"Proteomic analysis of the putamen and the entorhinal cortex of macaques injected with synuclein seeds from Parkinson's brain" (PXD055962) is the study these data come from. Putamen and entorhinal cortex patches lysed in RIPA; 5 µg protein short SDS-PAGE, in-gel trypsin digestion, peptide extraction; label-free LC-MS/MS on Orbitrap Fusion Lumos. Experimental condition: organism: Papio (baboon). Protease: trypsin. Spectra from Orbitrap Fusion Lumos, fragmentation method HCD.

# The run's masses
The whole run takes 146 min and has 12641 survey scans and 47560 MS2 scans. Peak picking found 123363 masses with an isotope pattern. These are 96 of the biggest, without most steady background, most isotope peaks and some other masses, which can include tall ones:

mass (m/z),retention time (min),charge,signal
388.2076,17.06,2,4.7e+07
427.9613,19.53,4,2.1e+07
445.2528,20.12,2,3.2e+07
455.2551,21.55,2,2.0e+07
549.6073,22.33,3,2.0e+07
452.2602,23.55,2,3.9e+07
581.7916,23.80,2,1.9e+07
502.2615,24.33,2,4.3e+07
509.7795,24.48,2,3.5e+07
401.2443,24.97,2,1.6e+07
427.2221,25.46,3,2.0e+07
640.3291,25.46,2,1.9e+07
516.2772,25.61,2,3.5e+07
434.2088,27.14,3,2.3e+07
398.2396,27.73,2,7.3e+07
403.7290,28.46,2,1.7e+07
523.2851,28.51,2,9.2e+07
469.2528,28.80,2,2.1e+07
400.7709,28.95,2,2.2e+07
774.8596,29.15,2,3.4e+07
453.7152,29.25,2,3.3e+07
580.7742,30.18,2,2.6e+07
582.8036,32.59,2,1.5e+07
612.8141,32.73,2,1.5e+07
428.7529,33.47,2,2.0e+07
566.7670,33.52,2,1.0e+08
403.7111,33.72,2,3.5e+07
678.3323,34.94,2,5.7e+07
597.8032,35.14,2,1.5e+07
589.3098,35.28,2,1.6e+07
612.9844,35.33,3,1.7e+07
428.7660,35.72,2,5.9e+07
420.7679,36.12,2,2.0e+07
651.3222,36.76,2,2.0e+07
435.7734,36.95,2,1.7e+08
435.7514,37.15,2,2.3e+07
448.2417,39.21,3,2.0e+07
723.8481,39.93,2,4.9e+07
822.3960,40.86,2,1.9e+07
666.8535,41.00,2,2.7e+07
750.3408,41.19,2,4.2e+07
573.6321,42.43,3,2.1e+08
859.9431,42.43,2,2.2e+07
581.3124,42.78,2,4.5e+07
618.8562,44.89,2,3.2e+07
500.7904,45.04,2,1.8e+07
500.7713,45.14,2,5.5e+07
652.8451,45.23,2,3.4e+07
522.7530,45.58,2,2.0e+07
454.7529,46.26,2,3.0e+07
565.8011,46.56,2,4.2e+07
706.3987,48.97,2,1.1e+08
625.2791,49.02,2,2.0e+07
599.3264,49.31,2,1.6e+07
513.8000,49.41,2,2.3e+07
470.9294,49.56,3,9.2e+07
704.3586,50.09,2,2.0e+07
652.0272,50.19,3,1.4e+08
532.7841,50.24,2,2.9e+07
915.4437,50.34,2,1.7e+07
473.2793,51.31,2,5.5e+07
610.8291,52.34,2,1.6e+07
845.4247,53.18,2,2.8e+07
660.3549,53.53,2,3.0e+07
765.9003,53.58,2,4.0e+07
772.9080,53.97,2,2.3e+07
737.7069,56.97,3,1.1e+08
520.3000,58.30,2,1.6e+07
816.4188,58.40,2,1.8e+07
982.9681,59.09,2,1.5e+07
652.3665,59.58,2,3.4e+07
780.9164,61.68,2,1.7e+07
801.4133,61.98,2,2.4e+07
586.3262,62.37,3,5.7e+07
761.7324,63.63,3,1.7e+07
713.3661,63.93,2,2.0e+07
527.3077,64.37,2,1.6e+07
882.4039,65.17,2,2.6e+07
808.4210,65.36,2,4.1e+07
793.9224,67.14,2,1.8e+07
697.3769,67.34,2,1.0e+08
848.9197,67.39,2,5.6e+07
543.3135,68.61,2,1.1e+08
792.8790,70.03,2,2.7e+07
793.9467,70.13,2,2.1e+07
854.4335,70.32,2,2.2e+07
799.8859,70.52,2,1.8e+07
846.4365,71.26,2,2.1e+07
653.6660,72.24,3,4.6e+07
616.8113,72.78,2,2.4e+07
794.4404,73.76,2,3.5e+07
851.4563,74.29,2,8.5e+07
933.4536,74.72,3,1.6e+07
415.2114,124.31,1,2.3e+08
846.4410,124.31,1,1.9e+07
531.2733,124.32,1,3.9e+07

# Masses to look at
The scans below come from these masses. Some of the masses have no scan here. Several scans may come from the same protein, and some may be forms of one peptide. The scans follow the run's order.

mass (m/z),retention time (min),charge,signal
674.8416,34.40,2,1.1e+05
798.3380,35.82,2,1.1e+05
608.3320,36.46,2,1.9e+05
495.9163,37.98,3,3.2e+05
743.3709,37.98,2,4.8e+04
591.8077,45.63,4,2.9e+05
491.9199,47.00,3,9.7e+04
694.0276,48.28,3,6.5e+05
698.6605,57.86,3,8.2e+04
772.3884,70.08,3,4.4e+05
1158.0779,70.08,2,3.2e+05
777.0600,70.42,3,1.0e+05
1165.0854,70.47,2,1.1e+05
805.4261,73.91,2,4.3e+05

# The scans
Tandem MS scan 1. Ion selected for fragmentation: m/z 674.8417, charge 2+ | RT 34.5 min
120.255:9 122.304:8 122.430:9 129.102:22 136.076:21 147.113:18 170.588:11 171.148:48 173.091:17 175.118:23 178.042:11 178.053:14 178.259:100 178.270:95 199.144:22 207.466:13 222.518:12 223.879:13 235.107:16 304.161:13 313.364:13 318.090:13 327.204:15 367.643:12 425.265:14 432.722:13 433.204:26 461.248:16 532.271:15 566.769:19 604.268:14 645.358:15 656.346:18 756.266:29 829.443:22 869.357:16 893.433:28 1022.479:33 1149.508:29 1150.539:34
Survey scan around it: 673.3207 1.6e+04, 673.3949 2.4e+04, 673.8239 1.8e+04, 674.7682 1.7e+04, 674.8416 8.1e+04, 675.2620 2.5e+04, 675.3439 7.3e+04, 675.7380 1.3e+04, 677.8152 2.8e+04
Annotation:
- y1+ +R, 175.118
- y2+ +E, 304.161
- y3+ +E, 433.204
- y4+ +V, 532.271
- y5+ +L, 645.358
- y7+ +TM(ox), 893.433
- y8+ +E, 1022.479
- y9+ +Q, 1150.539
- b2+ +VV, 199.144
- b3+ +Q, 327.204
- y7-CH4SO+, 829.443
- y9-H2O++, 566.769
- a2+, 171.148
Candidate sequences:
  VVQETM(ox)LVEER (confidence 99%)
Source protein: Erythrocyte membrane protein band 4.1 like 3 (EPB41L3, A0A2I3MPL2, Papio anubis)

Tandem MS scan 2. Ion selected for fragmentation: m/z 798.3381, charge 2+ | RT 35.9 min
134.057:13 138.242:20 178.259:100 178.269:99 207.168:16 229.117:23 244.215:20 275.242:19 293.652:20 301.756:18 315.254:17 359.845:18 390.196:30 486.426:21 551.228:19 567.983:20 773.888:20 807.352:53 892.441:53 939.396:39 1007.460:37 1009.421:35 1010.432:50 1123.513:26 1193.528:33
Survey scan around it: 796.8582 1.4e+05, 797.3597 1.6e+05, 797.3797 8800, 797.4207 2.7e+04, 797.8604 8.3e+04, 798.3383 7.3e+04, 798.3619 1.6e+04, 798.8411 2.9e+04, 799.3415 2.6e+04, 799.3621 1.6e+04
Annotation:
- y4+, 390.196
- y8+, 892.441
- y9+ +D, 1007.460
- y11+ +GE, 1193.528
Candidate sequences:
  TDGEGEDPEYLGEGK (confidence 90%)
Source protein: Immunity related GTPase Q (IRGQ, A0A0A0MUL6, Papio anubis)

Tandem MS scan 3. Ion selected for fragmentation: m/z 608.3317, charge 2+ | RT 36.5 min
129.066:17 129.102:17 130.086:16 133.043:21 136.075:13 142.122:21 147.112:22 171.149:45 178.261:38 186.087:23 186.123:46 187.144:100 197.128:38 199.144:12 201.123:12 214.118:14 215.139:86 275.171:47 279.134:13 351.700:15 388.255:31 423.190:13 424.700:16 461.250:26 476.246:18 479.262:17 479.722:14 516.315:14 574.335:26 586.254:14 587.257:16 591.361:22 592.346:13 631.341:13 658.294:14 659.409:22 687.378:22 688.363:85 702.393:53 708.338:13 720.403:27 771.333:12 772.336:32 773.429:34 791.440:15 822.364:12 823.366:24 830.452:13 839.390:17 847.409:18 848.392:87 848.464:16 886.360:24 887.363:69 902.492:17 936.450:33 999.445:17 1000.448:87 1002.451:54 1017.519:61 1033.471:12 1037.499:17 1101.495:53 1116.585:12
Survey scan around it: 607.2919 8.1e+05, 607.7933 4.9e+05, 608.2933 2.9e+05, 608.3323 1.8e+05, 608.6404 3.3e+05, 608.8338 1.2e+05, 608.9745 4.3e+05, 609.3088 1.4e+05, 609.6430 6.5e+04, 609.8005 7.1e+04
Annotation:
- y1+ +K, 147.112
- y3+ +QL, 388.255
- y6+ +GTL, 659.409
- y8+ +NE, 902.492
- y9+ +D, 1017.519
- y10+ +V, 1116.585
- b2+ +VV, 199.144
- y1-H2O+, 129.102
- y1-NH3+, 130.086
- a2+, 171.149
Candidate sequences:
  VVDNEGTLQLK (confidence 90%)
Source protein: WD repeat-containing protein 13 (WDR13, A0A096MSK4, Papio anubis)

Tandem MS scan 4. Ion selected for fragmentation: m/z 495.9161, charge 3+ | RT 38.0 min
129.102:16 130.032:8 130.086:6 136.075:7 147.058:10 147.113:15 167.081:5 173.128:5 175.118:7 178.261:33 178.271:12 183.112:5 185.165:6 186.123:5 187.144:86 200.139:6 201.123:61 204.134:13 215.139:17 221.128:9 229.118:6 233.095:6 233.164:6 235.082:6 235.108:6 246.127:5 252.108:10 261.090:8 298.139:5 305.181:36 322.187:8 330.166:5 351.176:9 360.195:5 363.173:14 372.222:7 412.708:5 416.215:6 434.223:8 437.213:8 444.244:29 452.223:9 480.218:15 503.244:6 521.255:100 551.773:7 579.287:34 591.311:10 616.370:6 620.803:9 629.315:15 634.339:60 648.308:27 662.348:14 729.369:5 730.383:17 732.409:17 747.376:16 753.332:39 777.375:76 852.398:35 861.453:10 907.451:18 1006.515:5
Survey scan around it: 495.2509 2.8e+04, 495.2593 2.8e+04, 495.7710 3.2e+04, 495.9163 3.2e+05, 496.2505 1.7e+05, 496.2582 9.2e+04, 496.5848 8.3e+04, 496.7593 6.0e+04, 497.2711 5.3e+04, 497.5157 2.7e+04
Annotation:
- y1+ +K, 147.113
- y2+ +G, 204.134
- y3+ +T, 305.181
- y4+ +E, 434.223
- y5+ +S, 521.255
- y6+ +I, 634.339
- y8+ +C(pam)V, 907.451
- y9+ +V, 1006.515
- y11++ +NH, 629.315
- b2+ +DL, 229.118
- b4+ +NH, 480.218
- b5+ +V, 579.287
- b6+ +C(pam), 753.332
- b7+ +V, 852.398
- y1-H2O+, 129.102
- y1-NH3+, 130.086
- y2-H2O+, 186.123
- y4-H2O+, 416.215
- y5-H2O+, 503.244
- y11-NH3++, 620.803
- a2+, 201.123
- a4+, 452.223
- int NH, 252.108
- int ISE, 330.166
- int NHV, 351.176
Candidate sequences:
  DLNHVC(pam)VISETGK (confidence 90%)
Source protein: Hypoxanthine phosphoribosyltransferase (HPRT1, A0A2I3N777, Papio anubis)

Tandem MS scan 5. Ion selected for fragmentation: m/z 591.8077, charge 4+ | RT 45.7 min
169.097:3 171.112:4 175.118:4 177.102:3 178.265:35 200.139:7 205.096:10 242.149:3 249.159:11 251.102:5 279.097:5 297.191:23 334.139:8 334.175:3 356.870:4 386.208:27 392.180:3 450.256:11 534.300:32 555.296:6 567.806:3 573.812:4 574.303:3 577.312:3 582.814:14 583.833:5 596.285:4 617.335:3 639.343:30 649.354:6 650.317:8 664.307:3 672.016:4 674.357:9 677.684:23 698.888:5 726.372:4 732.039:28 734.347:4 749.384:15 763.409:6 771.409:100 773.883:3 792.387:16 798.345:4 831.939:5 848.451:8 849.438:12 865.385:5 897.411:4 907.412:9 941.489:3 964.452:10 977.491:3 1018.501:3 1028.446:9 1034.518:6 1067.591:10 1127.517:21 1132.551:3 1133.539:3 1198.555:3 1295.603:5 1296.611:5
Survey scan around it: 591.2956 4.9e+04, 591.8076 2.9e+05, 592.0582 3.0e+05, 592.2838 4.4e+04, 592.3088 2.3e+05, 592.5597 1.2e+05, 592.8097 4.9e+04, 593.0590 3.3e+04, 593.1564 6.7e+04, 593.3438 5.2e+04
Annotation:
- y1+ +R, 175.118
- y6+, 617.335
- y7+ +G, 674.357
- y8+ +P, 771.409
- y8++, 386.208
- y9++ +K, 450.256
- y11+ +PA, 1067.591
- y11++, 534.300
- y12++ +V, 583.833
- y13++ +M, 649.354
- y14++ +V, 698.888
- y15++ +E, 763.409
- y16++ +H, 831.939
- y19+++ +GPV, 639.343
- y20+++ +D, 677.684
- y21+++ +Y, 732.039
- b2+ +GL, 171.112
- b3+ +Y, 334.175
- b11+, 1198.555
- int PA, 169.097
- int AK, 200.139
- int YD-CO, 251.102
- int YD, 279.097
- int PAK, 297.191
- int LYD, 392.180
Candidate sequences:
  GLYDGPVHEVMVPAKPGSGVQAR (confidence 99%)
Source protein: Dihydropyrimidinase-related protein 4 (DPYSL4, A0A096NSV5, Papio anubis)

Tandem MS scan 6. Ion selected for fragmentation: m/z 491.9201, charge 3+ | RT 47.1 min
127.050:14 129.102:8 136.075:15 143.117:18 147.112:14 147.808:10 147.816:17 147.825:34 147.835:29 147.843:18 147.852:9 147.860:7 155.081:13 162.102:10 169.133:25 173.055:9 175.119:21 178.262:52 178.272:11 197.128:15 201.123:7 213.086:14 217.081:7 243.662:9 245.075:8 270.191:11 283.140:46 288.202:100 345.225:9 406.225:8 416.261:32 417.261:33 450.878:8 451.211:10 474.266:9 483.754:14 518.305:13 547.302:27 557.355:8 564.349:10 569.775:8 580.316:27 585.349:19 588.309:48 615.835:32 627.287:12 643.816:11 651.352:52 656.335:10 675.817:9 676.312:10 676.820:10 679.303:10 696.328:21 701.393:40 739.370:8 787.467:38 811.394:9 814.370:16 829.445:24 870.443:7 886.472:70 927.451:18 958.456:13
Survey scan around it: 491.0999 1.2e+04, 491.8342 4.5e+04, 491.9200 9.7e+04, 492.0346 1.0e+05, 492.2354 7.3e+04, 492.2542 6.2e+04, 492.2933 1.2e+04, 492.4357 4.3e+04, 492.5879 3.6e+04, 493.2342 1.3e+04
Annotation:
- y1+ +R, 175.119
- y3+ +AV, 345.225
- y4+ +A, 416.261
- y5+ +M, 547.302
- y10++, 580.316
- y11++ +A, 615.835
- y12++ +A, 651.352
- b2+ +GD, 173.055
- b8+, 814.370
- b9+ +L, 927.451
Candidate sequences:
  GDAAVRDELMAAVR (confidence 99%)
Source protein: 26S proteasome non-ATPase regulatory subunit 6 (PSMD6, A0A2I3M2S8, Papio anubis)

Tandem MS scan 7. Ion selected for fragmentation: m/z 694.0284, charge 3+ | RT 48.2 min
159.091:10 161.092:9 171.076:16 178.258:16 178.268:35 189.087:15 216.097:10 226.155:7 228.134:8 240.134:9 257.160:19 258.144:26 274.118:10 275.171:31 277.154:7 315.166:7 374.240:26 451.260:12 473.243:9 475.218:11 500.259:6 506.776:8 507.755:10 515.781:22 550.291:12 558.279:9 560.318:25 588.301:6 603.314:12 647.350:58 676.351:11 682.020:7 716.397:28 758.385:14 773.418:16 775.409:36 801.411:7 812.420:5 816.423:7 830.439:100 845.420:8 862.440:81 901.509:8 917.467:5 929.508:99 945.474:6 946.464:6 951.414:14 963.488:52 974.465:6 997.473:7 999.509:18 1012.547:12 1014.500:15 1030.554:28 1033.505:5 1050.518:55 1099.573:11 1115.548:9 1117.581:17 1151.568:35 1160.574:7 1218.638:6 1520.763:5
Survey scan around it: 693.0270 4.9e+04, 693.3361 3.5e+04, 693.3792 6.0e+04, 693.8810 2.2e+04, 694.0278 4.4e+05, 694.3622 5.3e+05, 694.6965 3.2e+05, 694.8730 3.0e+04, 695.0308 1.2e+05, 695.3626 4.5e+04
Annotation:
- y2+ +QK, 275.171
- y3+ +V, 374.240
- y4+ +W, 560.318
- y5+ +S, 647.350
- y6+ +Q, 775.409
- y7+ +S, 862.440
- y8+ +T, 963.488
- y9+ +S, 1050.518
- y10+ +T, 1151.568
- b2+ +KP, 226.155
- b5+ +TEF, 603.314
- b6+ +I, 716.397
- b7+ +G, 773.418
- b8+ +G, 830.439
- b9+ +V, 929.508
- b10+ +T, 1030.554
- b10++, 515.781
- b11+ +S, 1117.581
- b12+ +T, 1218.638
- b15+ +SQS, 1520.763
- y2-H2O+, 257.160
- y2-NH3+, 258.144
- y6-NH3+, 758.385
- y7-NH3+, 845.420
- y8-H2O+, 945.474
- y8-NH3+, 946.464
- y8-H2O++, 473.243
- b10-H2O+, 1012.547
- b10-H2O++, 506.776
- b11-H2O+, 1099.573
- b11-H2O++, 550.291
- a9+, 901.509
- int TS-CO, 161.092
- int TS-H2O, 171.076
- int TS, 189.087
- int SQ, 216.097
- int VQ, 228.134
- int SW, 274.118
- int GGVT, 315.166
- int PTEF, 475.218
- int PTEFI, 588.301
- immonium W, 159.091
Candidate sequences:
  KPTEFIGGVTSTSQSWVQK (confidence 99%)
Source protein: Erythrocyte membrane protein band 4.1 like 3 (EPB41L3, A0A2I3MPL2, Papio anubis)

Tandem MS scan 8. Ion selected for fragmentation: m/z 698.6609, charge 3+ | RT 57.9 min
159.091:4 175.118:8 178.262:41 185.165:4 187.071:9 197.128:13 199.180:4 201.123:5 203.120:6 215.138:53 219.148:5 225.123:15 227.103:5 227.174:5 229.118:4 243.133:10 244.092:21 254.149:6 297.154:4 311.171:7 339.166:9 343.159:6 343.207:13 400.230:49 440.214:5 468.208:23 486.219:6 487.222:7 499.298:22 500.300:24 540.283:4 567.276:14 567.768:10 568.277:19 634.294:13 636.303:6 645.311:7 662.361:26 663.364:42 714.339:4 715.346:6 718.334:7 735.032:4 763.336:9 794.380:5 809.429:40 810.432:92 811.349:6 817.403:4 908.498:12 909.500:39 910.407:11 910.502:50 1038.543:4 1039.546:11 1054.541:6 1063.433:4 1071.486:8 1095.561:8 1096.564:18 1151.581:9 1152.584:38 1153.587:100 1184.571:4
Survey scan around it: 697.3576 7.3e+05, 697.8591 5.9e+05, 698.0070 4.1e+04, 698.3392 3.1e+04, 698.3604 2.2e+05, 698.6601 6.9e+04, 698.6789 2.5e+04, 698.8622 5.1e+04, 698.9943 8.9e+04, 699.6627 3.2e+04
Annotation:
- y1+ +R, 175.118
- y5+, 634.294
- y6+ +E, 763.336
- y7+ +F, 910.407
- b7+, 794.380
- b9+ +YN, 1071.486
- b10+ +I, 1184.571
Candidate sequences:
  SHNLNVEYNIFEGVE(me)C(cam)R (confidence 35%)
Source protein: Dihydropyrimidinase-related protein 4 (DPYSL4, A0A096NSV5, Papio anubis), if the peptide is right

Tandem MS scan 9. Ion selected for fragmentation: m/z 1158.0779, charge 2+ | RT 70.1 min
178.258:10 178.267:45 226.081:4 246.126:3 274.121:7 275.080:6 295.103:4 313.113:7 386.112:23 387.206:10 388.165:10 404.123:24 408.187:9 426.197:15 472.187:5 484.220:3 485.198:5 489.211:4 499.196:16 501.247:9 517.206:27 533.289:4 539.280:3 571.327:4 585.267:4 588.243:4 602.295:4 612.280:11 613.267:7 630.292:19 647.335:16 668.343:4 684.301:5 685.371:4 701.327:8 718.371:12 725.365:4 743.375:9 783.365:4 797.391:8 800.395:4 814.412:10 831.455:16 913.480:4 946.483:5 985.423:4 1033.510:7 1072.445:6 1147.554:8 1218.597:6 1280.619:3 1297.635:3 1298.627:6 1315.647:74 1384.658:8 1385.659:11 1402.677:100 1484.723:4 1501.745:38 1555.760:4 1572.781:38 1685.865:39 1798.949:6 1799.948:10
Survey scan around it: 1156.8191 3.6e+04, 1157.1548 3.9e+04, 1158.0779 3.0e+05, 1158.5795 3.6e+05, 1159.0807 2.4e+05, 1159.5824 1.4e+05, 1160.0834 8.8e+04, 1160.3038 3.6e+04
Annotation:
- y5+, 533.289
- y6+ +N, 647.335
- y7+ +A, 718.371
- y8+ +L, 831.455
- y9+ +D, 946.483
- y10+ +S, 1033.510
- y11+ +N, 1147.554
- y12+ +A, 1218.597
- y13+ +P, 1315.647
- y14+ +S, 1402.677
- y15+ +V, 1501.745
- y16+ +A, 1572.781
- y17+ +L, 1685.865
- y18+ +I, 1798.949
- b3+ +ENC(cam), 404.123
- b4+ +L, 517.206
- b5+ +I, 630.292
- b6+ +L, 743.375
- b7+ +A, 814.412
- b8+ +V, 913.480
- y13-H2O+, 1297.635
- y13-NH3+, 1298.627
- y14-H2O+, 1384.658
- y14-NH3+, 1385.659
- y16-NH3+, 1555.760
- b2-H2O+, 226.081
- b3-H2O+, 386.112
- b4-H2O+, 499.196
- b5-H2O+, 612.280
- b5-NH3+, 613.267
- b6-H2O+, 725.365
- b7-NH3+, 797.391
- a4+, 489.211
- a5+, 602.295
- int C(cam)L-CO, 246.126
- int C(cam)L, 274.121
- int NC(cam), 275.080
- int C(cam)LI, 387.206
- int NC(cam)L, 388.165
- int PANSD, 485.198
- int NC(cam)LI, 501.247
- y18+ M+1, 1799.948
Candidate sequences:
  ENC(cam)LILAVSPANSDLANSDALK (confidence 99%)
Source protein: Dynamin-1 (DNM1, A0A096P0L7, Papio anubis)

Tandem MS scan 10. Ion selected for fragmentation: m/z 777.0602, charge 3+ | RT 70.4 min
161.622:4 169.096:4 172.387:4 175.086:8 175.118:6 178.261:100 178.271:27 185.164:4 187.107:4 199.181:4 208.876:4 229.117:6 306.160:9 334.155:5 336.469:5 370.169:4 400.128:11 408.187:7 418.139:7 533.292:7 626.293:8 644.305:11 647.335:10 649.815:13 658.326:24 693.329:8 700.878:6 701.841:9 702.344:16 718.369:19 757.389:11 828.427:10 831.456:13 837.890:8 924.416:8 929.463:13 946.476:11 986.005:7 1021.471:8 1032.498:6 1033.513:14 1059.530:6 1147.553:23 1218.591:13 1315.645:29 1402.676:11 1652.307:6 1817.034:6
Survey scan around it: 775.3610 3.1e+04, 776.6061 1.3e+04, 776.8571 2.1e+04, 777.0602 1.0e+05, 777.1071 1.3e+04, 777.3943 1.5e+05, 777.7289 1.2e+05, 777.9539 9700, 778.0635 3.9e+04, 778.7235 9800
Compared with scan 9, the neutral mass is about 14.02 Da heavier. Shared peaks include that scan's y7+, y8+, y9+, y10+, y11+, y12+, y13+ and y14+. Moved by the same mass: scan 9's b3+ to 418.139, b5+ to 644.305, b6+ to 757.389, b7+ to 828.427.
Annotation:
- y5+, 533.292
- y6+ +N, 647.335
- y7+ +A, 718.369
- y8+ +L, 831.456
- y9+ +D, 946.476
- y10+ +S, 1033.513
- y11+ +N, 1147.553
- y12+ +A, 1218.591
- y13+ +P, 1315.645
- y13++, 658.326
- y14+ +S, 1402.676
- y14++, 701.841
- b3+ +E(me)NC(cam), 418.139
- b5+ +LI, 644.305
- b6+ +L, 757.389
- b7+ +A, 828.427
- y9-NH3+, 929.463
- y13-NH3++, 649.815
- y14-NH3++, 693.329
- b3-H2O+, 400.128
- b5-H2O+, 626.293
- int PA, 169.096
- int VS, 187.107
- int DL, 229.117
- int SPAN, 370.169
- y14++ M+1, 702.344
Candidate sequences:
  E(me)NC(cam)LILAVSPANSDLANSDALK (confidence 90%)
Source protein: Dynamin-1 (DNM1, A0A096P0L7, Papio anubis)

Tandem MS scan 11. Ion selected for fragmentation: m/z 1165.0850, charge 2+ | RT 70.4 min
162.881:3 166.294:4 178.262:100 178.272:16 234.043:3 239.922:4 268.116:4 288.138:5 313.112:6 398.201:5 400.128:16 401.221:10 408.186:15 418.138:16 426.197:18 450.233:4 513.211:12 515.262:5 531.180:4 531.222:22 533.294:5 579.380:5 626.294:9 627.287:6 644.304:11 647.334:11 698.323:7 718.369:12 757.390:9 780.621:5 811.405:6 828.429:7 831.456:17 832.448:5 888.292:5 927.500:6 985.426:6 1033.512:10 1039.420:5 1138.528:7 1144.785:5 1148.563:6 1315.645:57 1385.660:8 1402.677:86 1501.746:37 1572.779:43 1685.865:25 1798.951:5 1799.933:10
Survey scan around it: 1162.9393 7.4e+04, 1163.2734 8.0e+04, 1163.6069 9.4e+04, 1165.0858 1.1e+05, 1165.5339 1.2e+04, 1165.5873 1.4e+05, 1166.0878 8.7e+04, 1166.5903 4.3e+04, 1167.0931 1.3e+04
Same neutral mass as scan 10, in a different charge state and at about the same time. Recurring here: that scan's b7+, y5+, y6+, y7+, y8+, y10+, y13+ and y14+.
Annotation:
- y5+, 533.294
- y6+ +N, 647.334
- y7+ +A, 718.369
- y8+ +L, 831.456
- y10+ +SD, 1033.512
- y13+ +PAN, 1315.645
- y14+ +S, 1402.677
- y15+ +V, 1501.746
- y16+ +A, 1572.779
- y17+ +L, 1685.865
- y18+ +I, 1798.951
- b3+ +E(me)NC(cam), 418.138
- b4+ +L, 531.222
- b5+ +I, 644.304
- b6+ +L, 757.390
- b7+ +A, 828.429
- b8+ +V, 927.500
- y14-NH3+, 1385.660
- b3-H2O+, 400.128
- b4-H2O+, 513.211
- b5-H2O+, 626.294
- b7-NH3+, 811.405
Candidate sequences:
  E(me)NC(cam)LILAVSPANSDLANSDALK (confidence 90%)
Source protein: Dynamin-1 (DNM1, A0A096P0L7, Papio anubis)

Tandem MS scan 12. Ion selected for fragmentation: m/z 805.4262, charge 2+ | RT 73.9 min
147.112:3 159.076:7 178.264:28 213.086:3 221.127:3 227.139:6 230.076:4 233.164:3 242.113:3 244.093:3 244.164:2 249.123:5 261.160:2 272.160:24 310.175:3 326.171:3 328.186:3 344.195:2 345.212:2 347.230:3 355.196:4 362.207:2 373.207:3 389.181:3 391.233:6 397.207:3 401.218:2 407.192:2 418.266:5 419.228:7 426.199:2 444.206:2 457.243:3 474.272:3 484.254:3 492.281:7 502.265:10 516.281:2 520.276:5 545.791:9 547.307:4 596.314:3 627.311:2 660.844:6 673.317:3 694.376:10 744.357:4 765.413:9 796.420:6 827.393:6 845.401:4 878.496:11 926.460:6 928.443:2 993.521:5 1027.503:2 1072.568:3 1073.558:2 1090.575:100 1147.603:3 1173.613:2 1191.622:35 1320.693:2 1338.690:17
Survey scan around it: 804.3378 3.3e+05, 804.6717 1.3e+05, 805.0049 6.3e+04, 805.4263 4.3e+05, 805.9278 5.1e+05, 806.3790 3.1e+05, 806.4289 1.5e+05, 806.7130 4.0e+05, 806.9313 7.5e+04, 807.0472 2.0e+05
Annotation:
- y1+ +K, 147.112
- y3+ +TV, 347.230
- y4+ +A, 418.266
- y5+ +E, 547.307
- y6+ +F, 694.376
- y7+ +A, 765.413
- y8+ +L, 878.496
- y9+ +D, 993.521
- y10+ +P, 1090.575
- y10++, 545.791
- y11+ +T, 1191.622
- y11++, 596.314
- y12+ +F, 1338.690
- b2+ +TG, 159.076
- b3+ +L, 272.160
- b4+ +F, 419.228
- b5+ +T, 520.276
- y10-H2O+, 1072.568
- y10-NH3+, 1073.558
- y11-H2O+, 1173.613
- y12-H2O++, 660.844
- b4-H2O+, 401.218
- b5-H2O+, 502.265
- a3+, 244.164
- a4+, 391.233
- a5+, 492.281
- precursor-H2O++, 796.420
- int PD, 213.086
- int FT-CO, 221.127
- int LF-CO, 233.164
- int FT, 249.123
- int LF, 261.160
- int PDL, 326.171
- int LFT-H2O, 344.195
- int LFT, 362.207
- int PDLA, 397.207
- int PDLAFE, 673.317
Candidate sequences:
  TGLFTPDLAFEATVK (confidence 99%)
Source protein: Dynamin-1 (DNM1, A0A096P0L7, Papio anubis)

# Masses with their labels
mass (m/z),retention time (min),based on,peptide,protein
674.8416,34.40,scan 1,VVQETM(ox)LVEER,EPB41L3
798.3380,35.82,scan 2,TDGEGEDPEYLGEGK,IRGQ
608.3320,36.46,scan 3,VVDNEGTLQLK,WDR13
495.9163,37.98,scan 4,DLNHVC(pam)VISETGK,HPRT1
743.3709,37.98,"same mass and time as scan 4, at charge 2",DLNHVC(pam)VISETGK,HPRT1
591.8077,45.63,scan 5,GLYDGPVHEVMVPAKPGSGVQAR,DPYSL4
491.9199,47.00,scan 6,GDAAVRDELMAAVR,PSMD6
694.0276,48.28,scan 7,KPTEFIGGVTSTSQSWVQK,EPB41L3
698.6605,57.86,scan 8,SHNLNVEYNIFEGVE(me)C(cam)R (only a guess),"DPYSL4, if the peptide is right"
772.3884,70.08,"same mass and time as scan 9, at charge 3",ENC(cam)LILAVSPANSDLANSDALK,DNM1
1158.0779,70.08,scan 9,ENC(cam)LILAVSPANSDLANSDALK,DNM1
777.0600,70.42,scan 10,E(me)NC(cam)LILAVSPANSDLANSDALK,DNM1
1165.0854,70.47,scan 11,E(me)NC(cam)LILAVSPANSDLANSDALK,DNM1
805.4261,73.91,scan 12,TGLFTPDLAFEATVK,DNM1

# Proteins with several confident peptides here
- Scans 1 and 7: 2 peptides of Erythrocyte membrane protein band 4.1 like 3 (EPB41L3, A0A2I3MPL2, Papio anubis). These scans cover residues 974-992 and 1018-1028 of its 1254 residues.
- Scans 9, 10, 11 and 12: 2 peptides of Dynamin-1 (DNM1, A0A096P0L7, Papio anubis). These scans cover residues 167-188 and 400-414 of its 864 residues.